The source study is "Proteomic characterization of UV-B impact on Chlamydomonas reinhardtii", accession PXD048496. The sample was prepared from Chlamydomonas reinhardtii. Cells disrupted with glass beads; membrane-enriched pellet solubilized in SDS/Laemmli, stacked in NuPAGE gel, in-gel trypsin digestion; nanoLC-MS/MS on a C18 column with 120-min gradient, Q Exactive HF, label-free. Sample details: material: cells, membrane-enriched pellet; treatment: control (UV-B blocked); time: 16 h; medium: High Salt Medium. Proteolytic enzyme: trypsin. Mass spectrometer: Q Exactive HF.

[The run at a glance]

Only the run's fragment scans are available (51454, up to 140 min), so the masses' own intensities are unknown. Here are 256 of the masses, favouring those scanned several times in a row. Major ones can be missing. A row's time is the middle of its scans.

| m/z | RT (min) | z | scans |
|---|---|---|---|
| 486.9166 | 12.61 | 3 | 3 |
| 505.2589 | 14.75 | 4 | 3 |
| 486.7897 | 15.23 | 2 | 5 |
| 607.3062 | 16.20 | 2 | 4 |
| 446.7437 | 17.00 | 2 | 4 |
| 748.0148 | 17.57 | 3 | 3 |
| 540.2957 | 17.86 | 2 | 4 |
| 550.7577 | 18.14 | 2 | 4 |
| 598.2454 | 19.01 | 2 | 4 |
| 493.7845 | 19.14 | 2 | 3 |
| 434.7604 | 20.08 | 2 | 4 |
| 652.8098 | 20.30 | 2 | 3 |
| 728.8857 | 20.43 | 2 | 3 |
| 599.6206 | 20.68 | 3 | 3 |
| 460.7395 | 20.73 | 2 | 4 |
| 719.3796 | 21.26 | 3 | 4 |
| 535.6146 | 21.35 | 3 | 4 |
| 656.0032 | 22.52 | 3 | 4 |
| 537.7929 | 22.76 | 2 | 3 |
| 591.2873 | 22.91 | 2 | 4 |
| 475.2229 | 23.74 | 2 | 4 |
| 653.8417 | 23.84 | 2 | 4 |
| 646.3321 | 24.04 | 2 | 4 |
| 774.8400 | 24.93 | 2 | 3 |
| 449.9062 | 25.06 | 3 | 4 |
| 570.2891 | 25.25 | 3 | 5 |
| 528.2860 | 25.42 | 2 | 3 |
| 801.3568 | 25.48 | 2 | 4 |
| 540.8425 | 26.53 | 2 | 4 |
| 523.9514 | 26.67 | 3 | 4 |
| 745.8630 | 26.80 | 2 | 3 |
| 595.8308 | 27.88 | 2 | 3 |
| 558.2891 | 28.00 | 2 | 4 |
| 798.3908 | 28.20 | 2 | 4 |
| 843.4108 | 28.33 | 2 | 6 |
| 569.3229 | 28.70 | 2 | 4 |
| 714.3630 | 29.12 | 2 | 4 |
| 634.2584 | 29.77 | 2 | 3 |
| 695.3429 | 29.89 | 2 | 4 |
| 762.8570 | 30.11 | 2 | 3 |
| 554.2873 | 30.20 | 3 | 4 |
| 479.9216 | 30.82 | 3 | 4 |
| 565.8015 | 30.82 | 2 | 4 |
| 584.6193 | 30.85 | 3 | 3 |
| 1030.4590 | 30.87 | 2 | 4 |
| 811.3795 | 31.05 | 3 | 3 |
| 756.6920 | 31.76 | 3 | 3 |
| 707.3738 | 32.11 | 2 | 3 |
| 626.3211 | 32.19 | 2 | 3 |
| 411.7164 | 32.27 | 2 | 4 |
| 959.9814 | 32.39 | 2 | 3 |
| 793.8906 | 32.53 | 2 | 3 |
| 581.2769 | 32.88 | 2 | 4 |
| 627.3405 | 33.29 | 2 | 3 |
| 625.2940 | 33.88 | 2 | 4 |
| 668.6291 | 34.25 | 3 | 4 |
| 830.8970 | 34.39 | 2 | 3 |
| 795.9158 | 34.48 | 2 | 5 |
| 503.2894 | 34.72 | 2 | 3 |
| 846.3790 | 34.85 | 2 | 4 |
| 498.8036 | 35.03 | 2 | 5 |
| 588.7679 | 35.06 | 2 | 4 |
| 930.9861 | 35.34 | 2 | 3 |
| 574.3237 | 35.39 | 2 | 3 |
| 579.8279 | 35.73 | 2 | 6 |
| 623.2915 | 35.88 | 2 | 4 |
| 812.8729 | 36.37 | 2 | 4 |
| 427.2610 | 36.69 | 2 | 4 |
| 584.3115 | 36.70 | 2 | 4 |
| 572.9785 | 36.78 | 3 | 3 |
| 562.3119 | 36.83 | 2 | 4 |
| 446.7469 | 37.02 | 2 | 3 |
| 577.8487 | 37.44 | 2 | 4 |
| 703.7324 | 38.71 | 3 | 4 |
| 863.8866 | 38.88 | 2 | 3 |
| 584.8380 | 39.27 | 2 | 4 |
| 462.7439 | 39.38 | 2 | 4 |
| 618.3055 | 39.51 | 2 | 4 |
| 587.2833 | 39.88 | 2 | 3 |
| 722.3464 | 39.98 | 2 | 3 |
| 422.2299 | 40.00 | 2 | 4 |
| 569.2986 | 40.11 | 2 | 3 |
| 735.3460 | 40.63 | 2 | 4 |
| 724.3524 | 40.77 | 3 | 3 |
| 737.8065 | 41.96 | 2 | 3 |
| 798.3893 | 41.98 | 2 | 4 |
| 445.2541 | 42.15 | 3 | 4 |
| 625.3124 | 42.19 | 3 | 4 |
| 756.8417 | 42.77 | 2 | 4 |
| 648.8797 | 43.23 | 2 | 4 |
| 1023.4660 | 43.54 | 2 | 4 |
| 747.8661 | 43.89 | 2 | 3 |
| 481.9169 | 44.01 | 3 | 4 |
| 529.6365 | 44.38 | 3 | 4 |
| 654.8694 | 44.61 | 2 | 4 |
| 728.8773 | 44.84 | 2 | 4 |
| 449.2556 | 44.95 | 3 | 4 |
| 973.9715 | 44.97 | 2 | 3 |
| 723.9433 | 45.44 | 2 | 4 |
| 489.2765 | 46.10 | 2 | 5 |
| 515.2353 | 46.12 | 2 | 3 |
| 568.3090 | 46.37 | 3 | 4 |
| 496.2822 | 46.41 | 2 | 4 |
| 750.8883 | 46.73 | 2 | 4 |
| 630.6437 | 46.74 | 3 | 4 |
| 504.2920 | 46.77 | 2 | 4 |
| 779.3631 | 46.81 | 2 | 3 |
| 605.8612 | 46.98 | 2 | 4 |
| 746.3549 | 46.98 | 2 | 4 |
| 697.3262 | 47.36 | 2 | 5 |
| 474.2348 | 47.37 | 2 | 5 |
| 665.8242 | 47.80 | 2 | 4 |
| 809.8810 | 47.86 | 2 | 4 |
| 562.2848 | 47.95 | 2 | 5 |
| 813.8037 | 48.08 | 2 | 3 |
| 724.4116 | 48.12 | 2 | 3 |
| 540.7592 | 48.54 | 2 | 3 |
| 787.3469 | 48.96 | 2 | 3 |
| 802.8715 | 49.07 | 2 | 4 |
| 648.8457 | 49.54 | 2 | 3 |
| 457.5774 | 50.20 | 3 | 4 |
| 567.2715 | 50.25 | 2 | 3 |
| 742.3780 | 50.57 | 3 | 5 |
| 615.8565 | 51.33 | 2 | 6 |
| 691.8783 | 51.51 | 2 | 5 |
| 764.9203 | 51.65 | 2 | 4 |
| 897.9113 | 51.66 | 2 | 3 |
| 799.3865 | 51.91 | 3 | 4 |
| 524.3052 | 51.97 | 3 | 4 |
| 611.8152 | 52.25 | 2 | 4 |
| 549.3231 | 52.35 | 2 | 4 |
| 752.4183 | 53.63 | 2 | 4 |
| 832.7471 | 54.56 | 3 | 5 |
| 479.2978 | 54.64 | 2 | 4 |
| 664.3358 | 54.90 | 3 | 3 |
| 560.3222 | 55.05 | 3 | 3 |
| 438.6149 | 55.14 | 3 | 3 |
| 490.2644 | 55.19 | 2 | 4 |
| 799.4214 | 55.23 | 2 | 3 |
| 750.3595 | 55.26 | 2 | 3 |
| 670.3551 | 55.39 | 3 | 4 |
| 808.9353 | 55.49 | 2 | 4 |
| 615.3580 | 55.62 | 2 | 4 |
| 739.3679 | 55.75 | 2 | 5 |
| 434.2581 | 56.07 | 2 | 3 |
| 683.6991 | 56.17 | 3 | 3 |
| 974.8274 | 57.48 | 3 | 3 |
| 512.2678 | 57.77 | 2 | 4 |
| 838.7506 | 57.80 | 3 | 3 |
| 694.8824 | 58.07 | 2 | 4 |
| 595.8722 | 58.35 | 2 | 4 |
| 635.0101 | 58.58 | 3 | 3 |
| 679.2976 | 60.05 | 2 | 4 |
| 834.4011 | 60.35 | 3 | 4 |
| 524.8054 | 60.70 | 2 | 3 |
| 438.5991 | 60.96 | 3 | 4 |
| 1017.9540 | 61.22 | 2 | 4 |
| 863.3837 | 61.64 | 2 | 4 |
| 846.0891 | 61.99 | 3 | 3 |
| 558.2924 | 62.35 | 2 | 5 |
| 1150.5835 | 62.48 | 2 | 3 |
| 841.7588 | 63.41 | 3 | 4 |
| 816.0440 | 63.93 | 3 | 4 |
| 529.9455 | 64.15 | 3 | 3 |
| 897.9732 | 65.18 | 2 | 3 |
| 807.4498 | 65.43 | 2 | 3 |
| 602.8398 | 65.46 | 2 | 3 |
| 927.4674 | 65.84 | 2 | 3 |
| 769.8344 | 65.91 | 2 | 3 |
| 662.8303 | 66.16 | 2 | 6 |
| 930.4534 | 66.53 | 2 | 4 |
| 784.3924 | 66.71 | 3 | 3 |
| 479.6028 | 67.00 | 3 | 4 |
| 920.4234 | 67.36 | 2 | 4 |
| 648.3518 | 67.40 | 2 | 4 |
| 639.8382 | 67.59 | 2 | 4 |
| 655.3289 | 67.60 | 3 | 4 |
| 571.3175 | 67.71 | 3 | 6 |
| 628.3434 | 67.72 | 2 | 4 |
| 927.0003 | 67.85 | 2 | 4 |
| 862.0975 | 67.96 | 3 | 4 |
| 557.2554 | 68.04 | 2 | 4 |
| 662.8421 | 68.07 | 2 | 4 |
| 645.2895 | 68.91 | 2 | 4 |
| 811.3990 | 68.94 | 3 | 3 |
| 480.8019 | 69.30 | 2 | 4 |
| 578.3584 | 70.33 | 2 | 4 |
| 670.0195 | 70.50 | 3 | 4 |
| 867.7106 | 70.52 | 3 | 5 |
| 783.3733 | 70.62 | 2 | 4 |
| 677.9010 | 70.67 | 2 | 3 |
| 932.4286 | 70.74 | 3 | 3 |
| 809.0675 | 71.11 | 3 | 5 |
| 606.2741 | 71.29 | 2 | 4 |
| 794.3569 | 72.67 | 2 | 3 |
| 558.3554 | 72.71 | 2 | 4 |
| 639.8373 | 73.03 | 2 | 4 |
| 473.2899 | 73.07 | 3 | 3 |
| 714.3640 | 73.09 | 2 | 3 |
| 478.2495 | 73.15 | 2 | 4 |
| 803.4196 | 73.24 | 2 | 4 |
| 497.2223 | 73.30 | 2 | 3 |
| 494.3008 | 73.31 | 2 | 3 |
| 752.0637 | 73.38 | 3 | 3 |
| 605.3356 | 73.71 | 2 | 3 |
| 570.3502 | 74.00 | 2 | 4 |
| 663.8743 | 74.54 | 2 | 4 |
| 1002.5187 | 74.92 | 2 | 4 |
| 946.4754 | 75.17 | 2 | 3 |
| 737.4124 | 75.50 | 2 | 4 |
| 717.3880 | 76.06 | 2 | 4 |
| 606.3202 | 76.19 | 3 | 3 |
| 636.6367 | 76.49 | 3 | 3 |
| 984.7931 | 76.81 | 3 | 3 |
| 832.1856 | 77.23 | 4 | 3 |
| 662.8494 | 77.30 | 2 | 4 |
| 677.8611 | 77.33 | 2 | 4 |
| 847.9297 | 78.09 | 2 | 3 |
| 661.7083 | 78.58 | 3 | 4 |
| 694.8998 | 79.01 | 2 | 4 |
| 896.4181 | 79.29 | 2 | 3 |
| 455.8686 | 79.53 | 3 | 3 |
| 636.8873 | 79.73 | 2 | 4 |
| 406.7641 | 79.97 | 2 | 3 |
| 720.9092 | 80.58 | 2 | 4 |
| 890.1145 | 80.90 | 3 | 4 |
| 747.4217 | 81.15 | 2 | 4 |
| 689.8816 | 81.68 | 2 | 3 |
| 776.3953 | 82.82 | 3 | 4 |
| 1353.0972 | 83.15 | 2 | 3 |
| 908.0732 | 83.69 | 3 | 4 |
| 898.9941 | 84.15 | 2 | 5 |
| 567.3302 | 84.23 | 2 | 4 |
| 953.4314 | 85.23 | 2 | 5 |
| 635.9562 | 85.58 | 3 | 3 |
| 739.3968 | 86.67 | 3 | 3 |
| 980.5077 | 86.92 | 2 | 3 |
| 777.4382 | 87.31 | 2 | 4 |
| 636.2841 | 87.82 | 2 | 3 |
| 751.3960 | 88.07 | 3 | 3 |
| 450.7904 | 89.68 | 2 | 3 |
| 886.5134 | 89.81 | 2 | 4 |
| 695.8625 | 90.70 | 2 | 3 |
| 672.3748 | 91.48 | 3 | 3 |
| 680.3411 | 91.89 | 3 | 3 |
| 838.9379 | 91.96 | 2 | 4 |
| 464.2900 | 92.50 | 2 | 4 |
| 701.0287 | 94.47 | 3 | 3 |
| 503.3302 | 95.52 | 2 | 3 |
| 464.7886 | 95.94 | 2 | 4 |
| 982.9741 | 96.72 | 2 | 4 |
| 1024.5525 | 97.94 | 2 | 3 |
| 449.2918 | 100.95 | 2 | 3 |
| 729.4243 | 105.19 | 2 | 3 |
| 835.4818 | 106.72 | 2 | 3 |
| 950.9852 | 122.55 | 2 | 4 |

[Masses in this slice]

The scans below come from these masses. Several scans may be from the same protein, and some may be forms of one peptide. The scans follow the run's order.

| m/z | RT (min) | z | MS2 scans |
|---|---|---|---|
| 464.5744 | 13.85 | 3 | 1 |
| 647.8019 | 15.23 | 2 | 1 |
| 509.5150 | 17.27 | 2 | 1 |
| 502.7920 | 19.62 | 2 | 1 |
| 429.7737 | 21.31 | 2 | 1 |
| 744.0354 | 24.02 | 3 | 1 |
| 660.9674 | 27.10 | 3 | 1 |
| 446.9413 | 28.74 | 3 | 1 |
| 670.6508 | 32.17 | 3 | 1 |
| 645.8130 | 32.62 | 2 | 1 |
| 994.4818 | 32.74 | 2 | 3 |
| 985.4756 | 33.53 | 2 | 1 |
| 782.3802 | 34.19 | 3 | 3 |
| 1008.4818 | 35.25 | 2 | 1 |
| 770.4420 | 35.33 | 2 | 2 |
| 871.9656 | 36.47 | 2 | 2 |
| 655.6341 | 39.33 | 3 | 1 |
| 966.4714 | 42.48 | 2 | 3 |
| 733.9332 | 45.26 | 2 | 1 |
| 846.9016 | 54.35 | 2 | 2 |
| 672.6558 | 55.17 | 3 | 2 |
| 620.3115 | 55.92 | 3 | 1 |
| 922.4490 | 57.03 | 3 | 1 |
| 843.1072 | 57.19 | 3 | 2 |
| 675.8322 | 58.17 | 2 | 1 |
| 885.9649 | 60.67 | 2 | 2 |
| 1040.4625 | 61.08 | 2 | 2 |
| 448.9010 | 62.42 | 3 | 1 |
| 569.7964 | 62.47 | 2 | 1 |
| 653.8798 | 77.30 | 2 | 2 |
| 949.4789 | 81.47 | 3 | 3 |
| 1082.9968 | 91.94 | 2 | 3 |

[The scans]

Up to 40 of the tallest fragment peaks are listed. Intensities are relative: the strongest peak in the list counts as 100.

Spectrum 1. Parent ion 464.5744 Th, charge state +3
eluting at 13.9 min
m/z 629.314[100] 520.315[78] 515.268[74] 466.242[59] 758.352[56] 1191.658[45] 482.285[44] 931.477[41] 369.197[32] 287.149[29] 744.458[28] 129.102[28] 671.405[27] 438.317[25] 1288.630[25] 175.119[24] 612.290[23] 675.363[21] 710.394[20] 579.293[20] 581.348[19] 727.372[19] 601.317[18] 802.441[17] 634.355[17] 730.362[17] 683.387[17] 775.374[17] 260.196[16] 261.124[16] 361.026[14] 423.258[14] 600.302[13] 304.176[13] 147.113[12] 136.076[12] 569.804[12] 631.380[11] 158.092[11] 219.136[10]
Best hit: FRPNNENPYLK, probability 0.99
Source protein: Uncharacterized protein (CHLRE_12g523950v5, A0A2K3D4B8)
Marked peaks:
mz,ion
129.102,y1-H2O
136.076,imm(Y)
147.113,y1
260.196,y2
261.124,internal PY
287.149,b2-NH3
304.176,b2
423.258,y3
515.268,b4
520.315,y4
601.317,a5
612.290,b5-NH3
629.314,b5
634.355,y5
730.362,a6
758.352,b6

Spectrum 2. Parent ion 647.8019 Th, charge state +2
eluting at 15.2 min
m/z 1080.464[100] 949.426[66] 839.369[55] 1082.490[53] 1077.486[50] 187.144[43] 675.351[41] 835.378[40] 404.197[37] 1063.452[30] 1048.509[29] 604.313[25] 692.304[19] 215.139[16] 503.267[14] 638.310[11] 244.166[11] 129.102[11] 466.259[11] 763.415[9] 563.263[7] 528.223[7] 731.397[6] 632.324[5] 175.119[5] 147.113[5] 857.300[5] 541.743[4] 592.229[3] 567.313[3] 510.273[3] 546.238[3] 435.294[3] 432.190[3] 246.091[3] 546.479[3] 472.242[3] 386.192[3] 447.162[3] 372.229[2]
Best hit: TIMNC(cam)ATVC(cam)PK, probability 0.99
Source protein: Succinate dehydrogenase [ubiquinone] iron-sulfur subunit, mitochondrial (CHLRE_06g264200v5, A8HX04)
Marked peaks:
mz,ion
129.102,y1-H2O
147.113,y1
187.144,a2
215.139,b2
244.166,y2
246.091,internal MN
404.197,y3
432.190,internal C(cam)ATV
503.267,y4
604.313,y5
675.351,y6
835.378,y7
949.426,y8
1080.464,y9

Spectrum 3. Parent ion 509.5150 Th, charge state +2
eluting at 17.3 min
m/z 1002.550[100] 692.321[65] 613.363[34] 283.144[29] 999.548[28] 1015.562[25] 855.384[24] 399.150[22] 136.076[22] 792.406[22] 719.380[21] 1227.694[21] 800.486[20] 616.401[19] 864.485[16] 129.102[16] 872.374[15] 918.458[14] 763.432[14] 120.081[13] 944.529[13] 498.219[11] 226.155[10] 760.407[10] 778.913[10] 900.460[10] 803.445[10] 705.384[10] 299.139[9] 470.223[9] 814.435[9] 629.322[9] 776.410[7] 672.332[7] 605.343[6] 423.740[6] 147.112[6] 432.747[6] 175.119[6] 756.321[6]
Best hit: not identified

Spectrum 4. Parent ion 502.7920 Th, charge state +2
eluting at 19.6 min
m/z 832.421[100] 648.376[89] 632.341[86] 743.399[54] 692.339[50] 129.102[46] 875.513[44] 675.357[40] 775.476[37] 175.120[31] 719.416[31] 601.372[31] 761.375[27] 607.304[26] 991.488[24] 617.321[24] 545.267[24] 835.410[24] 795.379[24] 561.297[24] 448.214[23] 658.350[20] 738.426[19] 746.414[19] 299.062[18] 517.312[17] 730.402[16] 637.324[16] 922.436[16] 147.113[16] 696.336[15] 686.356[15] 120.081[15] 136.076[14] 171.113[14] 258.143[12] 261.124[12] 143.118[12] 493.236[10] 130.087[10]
Best hit: (fo)-SIKPYLQK, probability 0.80
Source protein: Succinate dehydrogenase [ubiquinone] iron-sulfur subunit, mitochondrial (CHLRE_06g264200v5, A8HX04), if the peptide is right
Marked peaks:
mz,ion
129.102,y1-H2O
130.087,y1-NH3
136.076,imm(Y)
147.113,y1
258.143,y2-NH3
617.321,b5
648.376,y5
730.402,b6

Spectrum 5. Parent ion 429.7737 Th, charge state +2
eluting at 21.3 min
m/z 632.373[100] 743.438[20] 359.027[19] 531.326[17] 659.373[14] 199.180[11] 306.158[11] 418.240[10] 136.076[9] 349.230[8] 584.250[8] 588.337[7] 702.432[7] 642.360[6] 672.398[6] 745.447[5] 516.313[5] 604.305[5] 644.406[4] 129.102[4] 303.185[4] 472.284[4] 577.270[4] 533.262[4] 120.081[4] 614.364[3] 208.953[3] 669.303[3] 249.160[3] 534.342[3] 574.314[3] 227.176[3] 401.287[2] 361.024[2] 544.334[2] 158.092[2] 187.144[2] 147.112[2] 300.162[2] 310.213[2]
Best hit: LITLTAAR, probability 0.99
Source protein: Uncharacterized protein (CHLRE_02g092350v5, A8I9D0)
Marked peaks:
mz,ion
158.092,y1-NH3
199.180,a2
227.176,b2
300.162,y3-NH3
310.213,b3-H2O
418.240,y4
531.326,y5
614.364,y6-H2O
632.373,y6
745.447,y7

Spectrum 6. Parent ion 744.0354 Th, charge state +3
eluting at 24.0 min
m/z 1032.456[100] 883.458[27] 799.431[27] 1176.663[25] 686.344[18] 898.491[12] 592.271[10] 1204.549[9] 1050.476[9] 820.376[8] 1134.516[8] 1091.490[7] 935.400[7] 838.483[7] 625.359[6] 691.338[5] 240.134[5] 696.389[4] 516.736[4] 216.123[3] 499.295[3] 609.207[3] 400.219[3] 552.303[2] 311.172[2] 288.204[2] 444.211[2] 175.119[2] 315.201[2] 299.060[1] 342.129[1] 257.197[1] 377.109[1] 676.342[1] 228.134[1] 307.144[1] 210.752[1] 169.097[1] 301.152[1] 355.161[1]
Best hit: NKGSVEAIVQATPDEVSSENR, probability 0.99
Source protein: Chlorophyll a-b binding protein CP29 (Lhcb4, Q93WD2)
Marked peaks:
mz,ion
175.119,y1
228.134,internal VQ
301.152,internal QAT
342.129,internal PDE
400.219,b8 2+
516.736,y9 2+
592.271,y5
686.344,b7
691.338,y6
799.431,b8
820.376,y7
898.491,b9
935.400,y8
1032.456,y9
1204.549,y11

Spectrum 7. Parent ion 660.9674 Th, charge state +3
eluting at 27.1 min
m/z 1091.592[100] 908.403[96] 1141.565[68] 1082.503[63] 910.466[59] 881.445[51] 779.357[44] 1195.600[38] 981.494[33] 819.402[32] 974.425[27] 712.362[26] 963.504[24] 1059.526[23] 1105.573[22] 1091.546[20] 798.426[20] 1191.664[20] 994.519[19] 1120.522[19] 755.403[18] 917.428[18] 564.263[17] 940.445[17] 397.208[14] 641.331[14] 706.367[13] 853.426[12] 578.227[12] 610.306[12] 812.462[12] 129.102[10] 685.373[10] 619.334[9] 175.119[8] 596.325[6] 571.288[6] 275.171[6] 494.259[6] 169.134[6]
Best hit: PVAEPFAM(ox)DVESQSSDGAK, probability 0.99
Source protein: GPR1/FUN34/yaaH family protein (CHLRE_17g700750v5, A8IQG4)
Marked peaks:
mz,ion
129.102,y1-H2O
169.134,a2
275.171,y3
397.208,b4
494.259,b5
564.263,y6
578.227,internal PFAM(ox)D
641.331,b6
712.362,b7
779.357,y8
908.403,y9
974.425,b9

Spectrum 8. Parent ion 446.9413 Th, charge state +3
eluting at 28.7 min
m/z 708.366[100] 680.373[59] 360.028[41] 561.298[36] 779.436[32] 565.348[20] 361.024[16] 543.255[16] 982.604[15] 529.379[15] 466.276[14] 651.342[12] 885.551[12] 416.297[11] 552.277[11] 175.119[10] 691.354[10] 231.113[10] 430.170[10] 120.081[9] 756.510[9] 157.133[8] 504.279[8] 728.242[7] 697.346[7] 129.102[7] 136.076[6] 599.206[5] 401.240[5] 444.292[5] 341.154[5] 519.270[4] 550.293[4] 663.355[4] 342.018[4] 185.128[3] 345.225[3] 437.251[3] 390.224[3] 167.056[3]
Best hit: DLKPENLLLKR, probability 0.90
Source protein: Uncharacterized protein (CHLRE_02g075900v5, A8IA26)
Marked peaks:
mz,ion
175.119,y1
416.297,y3
529.379,y4
697.346,b6
756.510,y6
885.551,y7
982.604,y8

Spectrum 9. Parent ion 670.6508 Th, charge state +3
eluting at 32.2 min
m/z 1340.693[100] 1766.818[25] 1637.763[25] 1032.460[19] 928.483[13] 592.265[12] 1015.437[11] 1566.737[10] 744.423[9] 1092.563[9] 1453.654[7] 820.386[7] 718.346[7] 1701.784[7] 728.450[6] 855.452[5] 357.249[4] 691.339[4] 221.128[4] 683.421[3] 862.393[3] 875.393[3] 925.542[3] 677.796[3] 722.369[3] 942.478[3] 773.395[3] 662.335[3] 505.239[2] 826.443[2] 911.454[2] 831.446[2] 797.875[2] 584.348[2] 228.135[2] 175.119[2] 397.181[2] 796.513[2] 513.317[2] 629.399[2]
Compared with scan 6, this peptide measures about 220.15 Da lighter. Recurring here: scan 6's y1, y5, y6 and y7.
Best hit: GSVEAIVQATPDEVSSENR with a sodium ion in place of a proton (+21.982 Da); the site is not settled, probability 0.90
Source protein: Chlorophyll a-b binding protein CP29 (Lhcb4, Q93WD2)
Marked peaks:
mz,ion
175.119,y1
505.239,y4
592.265,y5
677.796,y12 2+
691.339,y6
820.386,y7
855.452,b9
875.393,y16-NH3 2+
1453.654,y13
1566.737,y14
1637.763,y15
1766.818,y16

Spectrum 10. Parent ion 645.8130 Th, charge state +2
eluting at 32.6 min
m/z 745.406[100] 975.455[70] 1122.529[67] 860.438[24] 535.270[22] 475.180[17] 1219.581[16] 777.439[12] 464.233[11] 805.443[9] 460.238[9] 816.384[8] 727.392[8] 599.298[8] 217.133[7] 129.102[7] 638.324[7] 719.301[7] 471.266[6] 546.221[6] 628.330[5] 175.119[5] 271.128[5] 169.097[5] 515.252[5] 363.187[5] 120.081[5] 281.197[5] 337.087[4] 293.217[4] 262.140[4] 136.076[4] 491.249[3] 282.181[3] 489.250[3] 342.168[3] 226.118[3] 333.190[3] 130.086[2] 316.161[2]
Best hit: APFDDPLATTDK, probability 0.99
Source protein: Uncharacterized protein (CHLRE_02g075900v5, A8IA26)
Marked peaks:
mz,ion
120.081,imm(F)
129.102,y1-H2O
130.086,y1-NH3
169.097,b2
262.140,y2
282.181,internal PLA
316.161,b3
363.187,y3
464.233,y4
475.180,internal PFDD
535.270,y5
546.221,b5
599.298,internal PLATTD
727.392,y7-H2O
745.406,y7
860.438,y8
975.455,y9
1122.529,y10
1219.581,y11

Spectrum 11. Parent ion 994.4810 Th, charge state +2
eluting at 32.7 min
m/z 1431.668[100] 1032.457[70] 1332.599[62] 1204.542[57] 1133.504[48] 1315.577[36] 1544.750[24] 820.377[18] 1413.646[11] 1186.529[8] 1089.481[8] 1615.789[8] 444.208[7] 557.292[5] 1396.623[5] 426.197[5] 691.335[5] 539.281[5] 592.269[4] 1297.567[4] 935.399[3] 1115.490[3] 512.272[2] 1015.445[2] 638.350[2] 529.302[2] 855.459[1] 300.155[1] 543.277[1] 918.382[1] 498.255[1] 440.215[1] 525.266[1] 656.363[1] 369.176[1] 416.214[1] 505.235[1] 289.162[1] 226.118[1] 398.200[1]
Compared with scan 9, the neutral mass is about 21.98 Da lighter. Recurring here: scan 9's b9, y4, y5, y6 and y7. Shifted by that mass: scan 9's y13 to 1431.668, y14 to 1544.750, y15 to 1615.789.
Best hit: GSVEAIVQATPDEVSSENR, probability 0.99
Source protein: Chlorophyll a-b binding protein CP29 (Lhcb4, Q93WD2)
Marked peaks:
mz,ion
226.118,b3-H2O
289.162,y2
300.155,internal VEA
398.200,internal QATP
416.214,a5
426.197,b5-H2O
444.208,b5
505.235,y4
539.281,b6-H2O
557.292,b6
592.269,y5
638.350,b7-H2O
656.363,b7
691.335,y6
820.377,y7
855.459,b9
918.382,y8-NH3
935.399,y8
1032.457,y9
1115.490,y10-H2O
1133.504,y10
1186.529,y11-H2O
1204.542,y11
1315.577,y12-NH3
1332.599,y12
1413.646,y13-H2O
1431.668,y13
1544.750,y14
1615.789,y15

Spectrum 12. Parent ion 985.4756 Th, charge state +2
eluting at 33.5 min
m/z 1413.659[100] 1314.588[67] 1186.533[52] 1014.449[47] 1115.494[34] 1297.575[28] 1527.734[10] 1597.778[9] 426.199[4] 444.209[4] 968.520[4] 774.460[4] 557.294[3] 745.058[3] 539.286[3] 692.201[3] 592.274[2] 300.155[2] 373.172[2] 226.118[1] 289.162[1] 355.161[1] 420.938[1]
Against scan 11, this peptide measures about 18.01 Da lighter. Shared peaks include scan 11's b5, b6, y2 and y5. Moved by the same mass: scan 11's y9 to 1014.449, y10 to 1115.494, y11 to 1186.533, y12 to 1314.588, y13 to 1413.659.
Best hit: GSVEAIVQATPD(-h2o)EVSSENR, probability 0.65; alternatively GSVEAIVQATPDE(-h2o)VSSENR, probability 0.15
Source protein: Chlorophyll a-b binding protein CP29 (Lhcb4, Q93WD2), if the peptide is right
Marked peaks, taking the likeliest candidate:
mz,ion
226.118,b3-H2O
289.162,y2
300.155,internal VEA
355.161,b4-H2O
373.172,b4
426.199,b5-H2O
444.209,b5
539.286,b6-H2O
557.294,b6
592.274,y5
1014.449,y9
1115.494,y10
1186.533,y11
1297.575,y12-NH3
1314.588,y12
1413.659,y13
1597.778,y15

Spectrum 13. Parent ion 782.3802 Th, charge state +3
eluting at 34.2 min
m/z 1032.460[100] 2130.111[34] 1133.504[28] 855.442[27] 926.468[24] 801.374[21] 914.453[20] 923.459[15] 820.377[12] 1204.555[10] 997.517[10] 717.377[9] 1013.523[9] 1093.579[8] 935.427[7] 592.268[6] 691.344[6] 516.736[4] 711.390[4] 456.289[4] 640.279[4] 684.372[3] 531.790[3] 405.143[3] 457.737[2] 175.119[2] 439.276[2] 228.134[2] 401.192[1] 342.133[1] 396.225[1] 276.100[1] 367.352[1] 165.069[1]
Best hit: NN(deam)KGSVEAIVQATPDEVSSENR, probability 0.45; alternatively N(deam)NKGSVEAIVQATPDEVSSENR, probability 0.40
Source protein: Chlorophyll a-b binding protein CP29 (Lhcb4, Q93WD2)
Marked peaks, taking the likeliest candidate:
mz,ion
175.119,y1
228.134,internal VQ
401.192,b8 2+
457.737,b9 2+
516.736,y9 2+
592.268,y5
691.344,y6
801.374,b8
820.377,y7
914.453,b9
1013.523,b10
1032.460,y9
1133.504,y10
1204.555,y11

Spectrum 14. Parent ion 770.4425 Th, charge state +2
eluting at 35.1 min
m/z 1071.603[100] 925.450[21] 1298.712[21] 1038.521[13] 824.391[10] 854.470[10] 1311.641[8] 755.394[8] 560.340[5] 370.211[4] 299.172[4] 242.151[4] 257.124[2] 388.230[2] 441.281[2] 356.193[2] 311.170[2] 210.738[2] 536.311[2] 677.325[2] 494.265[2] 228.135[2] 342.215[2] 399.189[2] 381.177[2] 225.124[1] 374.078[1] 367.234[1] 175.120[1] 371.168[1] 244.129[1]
Best hit: LQGAVPAETISGVVAK, probability 0.90
Source protein: TOG domain-containing protein (CHLRE_14g633750v5, A0A2K3CZ10)
Marked peaks:
mz,ion
225.124,b2-NH3
228.135,internal GAV
242.151,b2
244.129,internal SGV
257.124,internal QGA
299.172,b3
342.215,a4
356.193,internal QGAV
370.211,b4
399.189,internal PAET
536.311,y11 2+
560.340,y6
1071.603,y11
1298.712,y14

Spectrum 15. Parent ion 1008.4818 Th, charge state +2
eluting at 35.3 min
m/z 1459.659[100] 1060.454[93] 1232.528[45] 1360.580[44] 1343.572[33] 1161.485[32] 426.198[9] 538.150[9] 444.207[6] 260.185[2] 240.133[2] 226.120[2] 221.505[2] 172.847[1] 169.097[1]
Best hit: GSVEAIVQATPDEVS(fo)SENR, probability 0.20; alternatively GSVEAIVQATPDEVSS(fo)ENR, probability 0.20
Source protein: Chlorophyll a-b binding protein CP29 (Lhcb4, Q93WD2), if the peptide is right
Marked peaks, taking the likeliest candidate:
mz,ion
226.120,b3-H2O
426.198,b5-H2O
444.207,b5
1060.454,y9
1161.485,y10
1232.528,y11
1343.572,y12-NH3
1360.580,y12
1459.659,y13

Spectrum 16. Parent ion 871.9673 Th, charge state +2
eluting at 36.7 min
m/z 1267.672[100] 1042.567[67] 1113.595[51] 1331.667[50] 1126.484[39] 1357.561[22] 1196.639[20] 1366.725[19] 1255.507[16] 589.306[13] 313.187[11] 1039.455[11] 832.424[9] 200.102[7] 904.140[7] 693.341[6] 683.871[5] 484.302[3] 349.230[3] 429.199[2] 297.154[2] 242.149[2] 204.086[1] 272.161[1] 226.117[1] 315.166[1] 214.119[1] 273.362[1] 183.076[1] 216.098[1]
Best hit: AQLVAM(ox)APIKDEWVR, probability 0.99
Source protein: GPR1/FUN34/yaaH family protein (CHLRE_17g700750v5, A8IQG4)
Marked peaks:
mz,ion
183.076,b2-NH3
200.102,b2
242.149,internal QL
313.187,b3
589.306,y4
832.424,y6
1042.567,y8
1113.595,y9
1196.639,y10-CH4SO
1267.672,y11-CH4SO
1331.667,y11

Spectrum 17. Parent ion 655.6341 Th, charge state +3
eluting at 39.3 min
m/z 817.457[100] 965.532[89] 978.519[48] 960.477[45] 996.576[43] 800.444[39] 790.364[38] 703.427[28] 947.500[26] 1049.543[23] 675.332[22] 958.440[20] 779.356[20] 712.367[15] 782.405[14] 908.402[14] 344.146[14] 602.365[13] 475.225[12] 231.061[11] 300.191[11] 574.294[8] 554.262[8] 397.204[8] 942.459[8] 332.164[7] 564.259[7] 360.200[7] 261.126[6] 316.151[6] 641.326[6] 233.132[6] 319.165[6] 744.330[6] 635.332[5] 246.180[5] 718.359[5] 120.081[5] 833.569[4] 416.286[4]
Relative to scan 7, the neutral mass is about 16.00 Da lighter. The peaks in common include scan 7's b4, b6, b7, y6, y8 and y9. Shifted by that mass: scan 7's b9 to 958.440.
Best hit: PVAEPFAMDVESQSSDGAK, probability 0.90
Source protein: GPR1/FUN34/yaaH family protein (CHLRE_17g700750v5, A8IQG4)
Marked peaks:
mz,ion
120.081,imm(F)
397.204,b4
564.259,y6
641.326,b6
712.367,b7
779.356,y8
908.402,y9
958.440,b9

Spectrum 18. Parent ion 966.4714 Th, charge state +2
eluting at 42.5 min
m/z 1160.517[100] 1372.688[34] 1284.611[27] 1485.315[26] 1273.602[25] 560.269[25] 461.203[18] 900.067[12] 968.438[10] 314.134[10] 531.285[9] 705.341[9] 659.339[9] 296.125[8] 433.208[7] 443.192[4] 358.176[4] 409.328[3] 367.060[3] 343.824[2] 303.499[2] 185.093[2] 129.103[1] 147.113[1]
Best hit: PSEFVVIGVDENDQNAAK, probability 0.90
Source protein: Chlorophyll a-b binding protein CP29 (Lhcb4, Q93WD2)
Marked peaks:
mz,ion
129.103,y1-H2O
147.113,y1
185.093,b2
296.125,b3-H2O
314.134,b3
433.208,a4
443.192,b4-H2O
461.203,b4
531.285,y5
560.269,b5
659.339,b6
1160.517,y11
1273.602,y12

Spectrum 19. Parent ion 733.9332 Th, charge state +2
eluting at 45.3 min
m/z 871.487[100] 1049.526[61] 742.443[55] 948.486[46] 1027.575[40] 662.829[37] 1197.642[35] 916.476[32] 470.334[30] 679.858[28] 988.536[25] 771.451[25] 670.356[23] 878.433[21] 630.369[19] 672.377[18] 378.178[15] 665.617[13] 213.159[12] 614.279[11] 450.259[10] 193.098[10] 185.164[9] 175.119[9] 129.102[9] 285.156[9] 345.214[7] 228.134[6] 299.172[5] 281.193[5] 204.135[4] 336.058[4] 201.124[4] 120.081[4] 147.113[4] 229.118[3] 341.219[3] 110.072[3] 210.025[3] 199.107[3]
Best hit: LVLNGVEGQSPLIK, probability 0.90
Source protein: TOG domain-containing protein (CHLRE_14g633750v5, A0A2K3CZ10)
Marked peaks:
mz,ion
129.102,y1-H2O
147.113,y1
185.164,a2
213.159,b2
285.156,internal LNG
470.334,y4
742.443,y7
871.487,y8
1027.575,y10

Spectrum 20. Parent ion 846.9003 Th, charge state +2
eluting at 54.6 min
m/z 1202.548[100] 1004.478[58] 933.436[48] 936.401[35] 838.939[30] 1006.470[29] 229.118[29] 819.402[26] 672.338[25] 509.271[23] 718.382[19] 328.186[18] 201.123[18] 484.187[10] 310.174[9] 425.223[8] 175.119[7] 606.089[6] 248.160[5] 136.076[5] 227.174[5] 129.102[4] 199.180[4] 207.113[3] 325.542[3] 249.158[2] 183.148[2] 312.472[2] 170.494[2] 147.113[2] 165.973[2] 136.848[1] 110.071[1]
Best hit: DLVVDM(ox)ANFYAQYK, probability 0.99
Source protein: Succinate dehydrogenase [ubiquinone] iron-sulfur subunit, mitochondrial (CHLRE_06g264200v5, A8HX04)
Marked peaks:
mz,ion
129.102,y1-H2O
136.076,imm(Y)
147.113,y1
201.123,a2
229.118,b2
310.174,y2
328.186,b3
509.271,y4
672.338,y5
819.402,y6
933.436,y7
1004.478,y8
1202.548,y10-CH4SO

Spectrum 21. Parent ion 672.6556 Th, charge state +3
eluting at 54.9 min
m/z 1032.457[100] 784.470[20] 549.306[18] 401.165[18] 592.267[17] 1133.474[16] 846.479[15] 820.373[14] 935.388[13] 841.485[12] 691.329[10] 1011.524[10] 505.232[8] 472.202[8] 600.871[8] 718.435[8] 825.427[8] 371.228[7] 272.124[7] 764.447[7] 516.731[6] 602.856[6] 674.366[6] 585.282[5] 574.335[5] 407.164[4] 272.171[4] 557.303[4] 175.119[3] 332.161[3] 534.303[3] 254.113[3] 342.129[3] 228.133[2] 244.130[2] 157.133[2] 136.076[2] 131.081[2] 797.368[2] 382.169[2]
Relative to scan 11, this peptide measures about 28.00 Da heavier. The peaks in common include that scan's y4, y5, y6, y7 and y9. Moved by the same mass: that scan's b5 to 472.202, b6 to 585.282.
Best hit: (fo)-GSVEAIVQATPDEVSSENR, probability 0.90
Source protein: Chlorophyll a-b binding protein CP29 (Lhcb4, Q93WD2)
Marked peaks:
mz,ion
175.119,y1
228.133,internal VQ
244.130,a3
254.113,b3-H2O
272.124,b3
342.129,internal PDE
401.165,b4
472.202,b5
505.232,y4
516.731,y9 2+
585.282,b6
592.267,y5
691.329,y6
820.373,y7
1032.457,y9

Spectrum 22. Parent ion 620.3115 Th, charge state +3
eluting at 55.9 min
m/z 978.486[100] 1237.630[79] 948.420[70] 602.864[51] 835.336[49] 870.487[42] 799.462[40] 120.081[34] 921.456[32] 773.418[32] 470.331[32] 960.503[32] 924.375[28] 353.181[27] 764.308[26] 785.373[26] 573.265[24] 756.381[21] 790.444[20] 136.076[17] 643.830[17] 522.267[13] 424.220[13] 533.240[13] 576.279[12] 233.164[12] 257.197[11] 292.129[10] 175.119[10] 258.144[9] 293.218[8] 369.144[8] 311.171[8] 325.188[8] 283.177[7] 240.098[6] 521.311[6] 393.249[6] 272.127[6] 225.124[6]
Best hit: PGGVFDPLKLASEDEER, probability 0.90
Source protein: Chlorophyll a-b binding protein CP29 (Lhcb4, Q93WD2)
Marked peaks:
mz,ion
120.081,imm(F)
175.119,y1
283.177,a4
311.171,b4
573.265,b6
643.830,y11 2+
764.308,y6
835.336,y7
948.420,y8

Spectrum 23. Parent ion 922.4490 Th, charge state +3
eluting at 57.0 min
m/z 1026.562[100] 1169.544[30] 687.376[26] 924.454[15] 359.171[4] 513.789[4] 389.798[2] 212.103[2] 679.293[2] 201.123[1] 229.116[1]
Best hit: EVVSTSGHSDAVPDPNFPELPLSTNR, probability 0.60
Source protein: Uncharacterized protein (CHLRE_03g148000v5, A0A2K3DVJ8), if the peptide is right
Marked peaks:
mz,ion
201.123,a2
212.103,internal PN
229.116,b2
359.171,internal PNF
513.789,y9 2+
687.376,y6
1026.562,y9
1169.544,b12

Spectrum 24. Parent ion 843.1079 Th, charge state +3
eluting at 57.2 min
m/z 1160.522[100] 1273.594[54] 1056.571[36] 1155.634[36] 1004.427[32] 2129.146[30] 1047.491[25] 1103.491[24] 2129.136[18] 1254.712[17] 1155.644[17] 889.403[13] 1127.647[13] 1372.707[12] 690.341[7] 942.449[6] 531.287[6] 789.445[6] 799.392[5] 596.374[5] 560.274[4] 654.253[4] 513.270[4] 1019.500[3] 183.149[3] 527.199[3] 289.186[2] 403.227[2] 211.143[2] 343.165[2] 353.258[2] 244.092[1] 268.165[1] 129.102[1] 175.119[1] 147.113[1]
Against scan 18, this peptide measures about 595.37 Da heavier. The peaks in common include that scan's y1, y5, y11 and y12. Shifted by that mass: that scan's b4 to 1056.571 (b10 here), b5 to 1155.644 (b11 here), b6 to 1254.712 (b12 here).
Best hit: PLGLSKPSEFVVIGVDENDQNAAK, probability 0.99
Source protein: Chlorophyll a-b binding protein CP29 (Lhcb4, Q93WD2)
Marked peaks:
mz,ion
129.102,y1-H2O
147.113,y1
183.149,a2
211.143,b2
244.092,internal EN
268.165,b3
289.186,y3
403.227,y4
531.287,y5
560.274,internal PSEFV
596.374,b6
889.403,y8
1004.427,y9
1056.571,b10
1103.491,y10
1127.647,a11
1155.644,b11
1160.522,y11
1254.712,b12
1273.594,y12

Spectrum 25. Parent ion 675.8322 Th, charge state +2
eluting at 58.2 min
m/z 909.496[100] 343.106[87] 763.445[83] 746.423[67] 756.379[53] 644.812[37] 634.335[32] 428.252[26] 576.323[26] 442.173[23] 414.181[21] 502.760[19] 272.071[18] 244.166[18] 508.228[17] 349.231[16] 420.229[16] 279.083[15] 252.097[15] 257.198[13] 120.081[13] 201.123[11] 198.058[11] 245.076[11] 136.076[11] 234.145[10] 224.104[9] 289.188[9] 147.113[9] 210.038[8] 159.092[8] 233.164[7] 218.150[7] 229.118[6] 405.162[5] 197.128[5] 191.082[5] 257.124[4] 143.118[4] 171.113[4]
Best hit: (pyro)-QC(cam)AVYGLGVMAAK, probability 0.99
Source protein: TOG domain-containing protein (CHLRE_14g633750v5, A0A2K3CZ10)
Marked peaks:
mz,ion
136.076,imm(Y)
143.118,internal AV-CO
147.113,y1
171.113,internal AV
201.123,y2-NH3
218.150,y2
272.071,b2
289.188,y3
343.106,b3
414.181,a4
420.229,y4
442.173,b4
576.323,y6
746.423,y8
909.496,y9

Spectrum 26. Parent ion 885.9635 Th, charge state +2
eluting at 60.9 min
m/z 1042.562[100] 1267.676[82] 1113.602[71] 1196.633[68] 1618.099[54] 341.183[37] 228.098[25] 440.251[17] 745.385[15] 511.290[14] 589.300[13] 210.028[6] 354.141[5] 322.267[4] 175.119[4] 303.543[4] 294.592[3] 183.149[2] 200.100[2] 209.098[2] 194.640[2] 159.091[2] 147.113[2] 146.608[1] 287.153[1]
Relative to scan 16, this peptide measures about 27.99 Da heavier. The peaks in common include that scan's y4, y8 and y9. Shifted by that mass: scan 16's b2 to 228.098, b3 to 341.183.
Best hit: (fo)-AQLVAM(ox)APIKDEWVR, probability 0.90
Source protein: GPR1/FUN34/yaaH family protein (CHLRE_17g700750v5, A8IQG4)
Marked peaks:
mz,ion
159.091,imm(W)
175.119,y1
200.100,a2
228.098,b2
341.183,b3
440.251,b4
511.290,b5
589.300,y4
1042.562,y8
1113.602,y9
1267.676,y11-CH4SO

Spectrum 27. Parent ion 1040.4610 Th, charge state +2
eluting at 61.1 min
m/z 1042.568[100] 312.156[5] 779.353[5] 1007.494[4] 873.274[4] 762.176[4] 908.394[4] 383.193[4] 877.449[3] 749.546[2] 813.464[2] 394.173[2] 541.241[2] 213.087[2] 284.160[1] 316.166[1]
Best hit: (fo)-SPVAEPFAMDVESQSSDGAK, probability 0.40
Source protein: GPR1/FUN34/yaaH family protein (CHLRE_17g700750v5, A8IQG4), if the peptide is right
Marked peaks:
mz,ion
213.087,b2
284.160,a3
312.156,b3
383.193,b4
779.353,y8
908.394,y9

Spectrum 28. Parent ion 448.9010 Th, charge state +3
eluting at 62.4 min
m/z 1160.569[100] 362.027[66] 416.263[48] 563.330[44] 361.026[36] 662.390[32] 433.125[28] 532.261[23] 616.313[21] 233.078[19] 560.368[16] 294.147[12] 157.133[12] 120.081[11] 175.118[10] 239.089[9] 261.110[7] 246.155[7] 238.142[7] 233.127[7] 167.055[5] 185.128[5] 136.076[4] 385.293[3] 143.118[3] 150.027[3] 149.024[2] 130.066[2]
Best hit: LAPYSEVFGLAR, carrying a sodium ion in place of a proton (+21.982 Da) at an undetermined site, probability 0.90
Source protein: Chlorophyll a-b binding protein CP29 (Lhcb4, Q93WD2)
Marked peaks:
mz,ion
120.081,imm(F)
136.076,imm(Y)
157.133,a2
175.118,y1
185.128,b2
246.155,y2
416.263,y4
532.261,y9 2+
563.330,y5
616.313,y11 2+
662.390,y6
1160.569,y10

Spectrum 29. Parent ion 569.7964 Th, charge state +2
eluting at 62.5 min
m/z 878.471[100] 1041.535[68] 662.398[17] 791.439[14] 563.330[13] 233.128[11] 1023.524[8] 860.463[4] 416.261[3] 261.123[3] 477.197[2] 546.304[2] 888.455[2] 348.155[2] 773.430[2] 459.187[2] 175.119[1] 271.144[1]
Compared with scan 28, this peptide measures about 206.10 Da lighter. Shared peaks include that scan's y1, y4, y5 and y6.
Best hit: PYSEVFGLAR, probability 0.99
Source protein: Chlorophyll a-b binding protein CP29 (Lhcb4, Q93WD2)
Marked peaks:
mz,ion
175.119,y1
233.128,a2
261.123,b2
348.155,b3
416.261,y4
459.187,b4-H2O
477.197,b4
546.304,y5-NH3
563.330,y5
662.398,y6
773.430,y7-H2O
791.439,y7
860.463,y8-H2O
878.471,y8
1023.524,y9-H2O
1041.535,y9

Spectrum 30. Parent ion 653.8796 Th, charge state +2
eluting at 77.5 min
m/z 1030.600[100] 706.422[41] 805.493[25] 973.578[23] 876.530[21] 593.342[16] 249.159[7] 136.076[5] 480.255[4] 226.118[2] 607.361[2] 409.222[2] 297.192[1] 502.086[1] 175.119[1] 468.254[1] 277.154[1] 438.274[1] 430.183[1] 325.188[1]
Best hit: YLGPAVLLAAYR, probability 0.99
Source protein: Succinate dehydrogenase [ubiquinone] iron-sulfur subunit, mitochondrial (CHLRE_06g264200v5, A8HX04)
Marked peaks:
mz,ion
136.076,imm(Y)
175.119,y1
226.118,internal GPA
249.159,a2
277.154,b2
325.188,internal GPAV
409.222,y3
480.255,y4
593.342,y5
706.422,y6
805.493,y7
876.530,y8
973.578,y9
1030.600,y10

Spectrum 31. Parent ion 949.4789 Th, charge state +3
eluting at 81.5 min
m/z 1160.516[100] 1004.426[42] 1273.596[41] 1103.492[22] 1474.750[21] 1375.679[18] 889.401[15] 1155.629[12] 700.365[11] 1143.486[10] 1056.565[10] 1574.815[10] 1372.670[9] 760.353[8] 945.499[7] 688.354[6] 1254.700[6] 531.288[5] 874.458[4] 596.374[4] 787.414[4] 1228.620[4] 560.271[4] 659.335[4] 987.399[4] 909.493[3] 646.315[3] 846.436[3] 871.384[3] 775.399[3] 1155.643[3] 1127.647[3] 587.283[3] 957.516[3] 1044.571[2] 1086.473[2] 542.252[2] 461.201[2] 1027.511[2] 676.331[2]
Against scan 24, this peptide measures about 319.11 Da heavier. Recurring here: scan 24's y5, y8, y9, y10, y11 and y12. Shifted by that mass: that scan's b3 to 587.283 (b6 here), b10 to 1375.679 (b13 here), b11 to 1474.750 (b14 here).
Best hit: GFDPLGLSKPSEFVVIGVDENDQNAAK, probability 0.99
Source protein: Chlorophyll a-b binding protein CP29 (Lhcb4, Q93WD2)
Marked peaks:
mz,ion
461.201,internal PSEF
531.288,y5
560.271,internal PSEFV
587.283,b6
596.374,internal PLGLSK
646.315,y6
659.335,internal PSEFVV
688.354,b13 2+
700.365,b7
760.353,y7
787.414,b15 2+
871.384,y8-H2O
889.401,y8
987.399,y9-NH3
1004.426,y9
1086.473,y10-NH3
1103.492,y10
1143.486,y11-NH3
1160.516,y11
1228.620,b12
1273.596,y12
1372.670,y13
1375.679,b13
1474.750,b14

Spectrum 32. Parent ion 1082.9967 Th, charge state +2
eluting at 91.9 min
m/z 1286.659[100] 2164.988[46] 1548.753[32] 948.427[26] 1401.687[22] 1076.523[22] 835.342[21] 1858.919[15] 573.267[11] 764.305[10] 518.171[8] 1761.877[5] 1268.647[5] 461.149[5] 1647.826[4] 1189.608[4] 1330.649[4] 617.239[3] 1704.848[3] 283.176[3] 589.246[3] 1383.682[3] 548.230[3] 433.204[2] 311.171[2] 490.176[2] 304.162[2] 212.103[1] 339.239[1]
Compared with scan 22, the neutral mass is about 306.07 Da heavier. The peaks in common include that scan's y7 and y8. Moved by the same mass: that scan's b4 to 617.239 (b6 here).
Best hit: C(pyrocam)YPGGVFDPLKLASEDEER, probability 0.75
Source protein: Chlorophyll a-b binding protein CP29 (Lhcb4, Q93WD2), if the peptide is right
Marked peaks:
mz,ion
212.103,internal PGG
304.162,y2
311.171,internal PGGV
339.239,internal PLK
433.204,y3
461.149,b4
490.176,a5
518.171,b5
548.230,y4
573.267,internal PGGVFD
589.246,a6
617.239,b6
764.305,b7
835.342,y7
948.427,y8
1076.523,y9
1189.608,y10
1268.647,y11-H2O
1286.659,y11
1330.649,b12
1383.682,b13-H2O
1401.687,b13
1548.753,y13
1647.826,y14
1704.848,y15
1761.877,y16
1858.919,y17
2164.988,parent

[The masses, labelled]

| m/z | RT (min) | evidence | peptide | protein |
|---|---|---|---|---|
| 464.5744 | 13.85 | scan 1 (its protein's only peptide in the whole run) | FRPNNENPYLK | Uncharacterized protein (A0A2K3D4B8) (rests on one peptide) |
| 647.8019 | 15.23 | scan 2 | TIMNC(cam)ATVC(cam)PK | Succinate dehydrogenase [ubiquinone] iron-sulfur subunit, mitochondrial (A8HX04) |
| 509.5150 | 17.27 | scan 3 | unassigned | - |
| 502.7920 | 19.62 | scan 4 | (fo)-SIKPYLQK (uncertain) | Succinate dehydrogenase [ubiquinone] iron-sulfur subunit, mitochondrial (A8HX04), if the peptide is right |
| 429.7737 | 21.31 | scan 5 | LITLTAAR | Uncharacterized protein (A8I9D0) |
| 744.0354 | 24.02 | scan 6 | NKGSVEAIVQATPDEVSSENR | Lhcb4 |
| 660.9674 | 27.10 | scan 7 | PVAEPFAM(ox)DVESQSSDGAK | GPR1/FUN34/yaaH family protein (A8IQG4) |
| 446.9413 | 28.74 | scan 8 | DLKPENLLLKR | Uncharacterized protein (A8IA26) |
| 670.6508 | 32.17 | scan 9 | GSVEAIVQATPDEVSSENR + a sodium ion in place of a proton (+21.982 Da) (site open) | Lhcb4 |
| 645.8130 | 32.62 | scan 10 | APFDDPLATTDK | Uncharacterized protein (A8IA26) |
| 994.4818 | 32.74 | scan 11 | GSVEAIVQATPDEVSSENR | Lhcb4 |
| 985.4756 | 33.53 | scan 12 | GSVEAIVQATPD(-h2o)EVSSENR (uncertain) | Lhcb4, if the peptide is right |
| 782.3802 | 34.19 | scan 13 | NN(deam)KGSVEAIVQATPDEVSSENR (site uncertain) | Lhcb4 |
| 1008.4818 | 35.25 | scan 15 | GSVEAIVQATPDEVS(fo)SENR (only a guess) | Lhcb4, if the peptide is right |
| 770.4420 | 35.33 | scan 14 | LQGAVPAETISGVVAK | TOG domain-containing protein (A0A2K3CZ10) |
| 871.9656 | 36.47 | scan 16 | AQLVAM(ox)APIKDEWVR | GPR1/FUN34/yaaH family protein (A8IQG4) |
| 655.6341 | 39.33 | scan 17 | PVAEPFAMDVESQSSDGAK | GPR1/FUN34/yaaH family protein (A8IQG4) |
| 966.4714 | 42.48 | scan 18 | PSEFVVIGVDENDQNAAK | Lhcb4 |
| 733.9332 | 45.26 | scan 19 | LVLNGVEGQSPLIK | TOG domain-containing protein (A0A2K3CZ10) |
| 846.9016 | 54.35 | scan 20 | DLVVDM(ox)ANFYAQYK | Succinate dehydrogenase [ubiquinone] iron-sulfur subunit, mitochondrial (A8HX04) |
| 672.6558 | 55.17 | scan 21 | (fo)-GSVEAIVQATPDEVSSENR | Lhcb4 |
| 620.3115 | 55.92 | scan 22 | PGGVFDPLKLASEDEER | Lhcb4 |
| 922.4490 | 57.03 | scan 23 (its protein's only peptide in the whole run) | EVVSTSGHSDAVPDPNFPELPLSTNR (uncertain) | Uncharacterized protein (A0A2K3DVJ8), if the peptide is right (rests on one peptide) |
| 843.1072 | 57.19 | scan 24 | PLGLSKPSEFVVIGVDENDQNAAK | Lhcb4 |
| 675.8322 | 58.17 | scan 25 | (pyro)-QC(cam)AVYGLGVMAAK | TOG domain-containing protein (A0A2K3CZ10) |
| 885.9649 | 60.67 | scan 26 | (fo)-AQLVAM(ox)APIKDEWVR | GPR1/FUN34/yaaH family protein (A8IQG4) |
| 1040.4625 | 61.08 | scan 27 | (fo)-SPVAEPFAMDVESQSSDGAK (only a guess) | GPR1/FUN34/yaaH family protein (A8IQG4), if the peptide is right |
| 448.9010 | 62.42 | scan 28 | LAPYSEVFGLAR and a sodium ion in place of a proton (+21.982 Da), position not fixed by the fragments | Lhcb4 |
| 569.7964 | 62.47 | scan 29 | PYSEVFGLAR | Lhcb4 |
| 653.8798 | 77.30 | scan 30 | YLGPAVLLAAYR | Succinate dehydrogenase [ubiquinone] iron-sulfur subunit, mitochondrial (A8HX04) |
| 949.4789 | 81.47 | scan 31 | GFDPLGLSKPSEFVVIGVDENDQNAAK | Lhcb4 |
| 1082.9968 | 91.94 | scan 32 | C(pyrocam)YPGGVFDPLKLASEDEER (uncertain) | Lhcb4, if the peptide is right |

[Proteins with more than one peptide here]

- Scans 2, 20 and 30: 3 peptides of Succinate dehydrogenase [ubiquinone] iron-sulfur subunit, mitochondrial (CHLRE_06g264200v5, A8HX04). These scans cover residues 155-168, 221-232 and 260-270 of its 291 residues. Scan 4 may belong here too.
- Scans 6, 9, 11, 13, 18, 21, 22, 24, 28, 29 and 31: 9 peptides of Chlorophyll a-b binding protein CP29 (Lhcb4, Q93WD2). These scans cover residues 72-132 and 214-230 of its 280 residues. Scans 12, 15 and 32 may belong here too.
- Scans 7, 16, 17 and 26: 2 peptides of GPR1/FUN34/yaaH family protein (CHLRE_17g700750v5, A8IQG4). These scans cover residues 3-21 and 24-38 of its 223 residues. Scan 27 may belong here too.
- Scans 8 and 10: 2 peptides of Uncharacterized protein (CHLRE_02g075900v5, A8IA26). These scans cover residues 145-155 and 237-248 of its 408 residues.
- Scans 14, 19 and 25: 3 peptides of TOG domain-containing protein (CHLRE_14g633750v5, A0A2K3CZ10). These scans cover residues 715-728, 950-962 and 1095-1110 of its 1129 residues.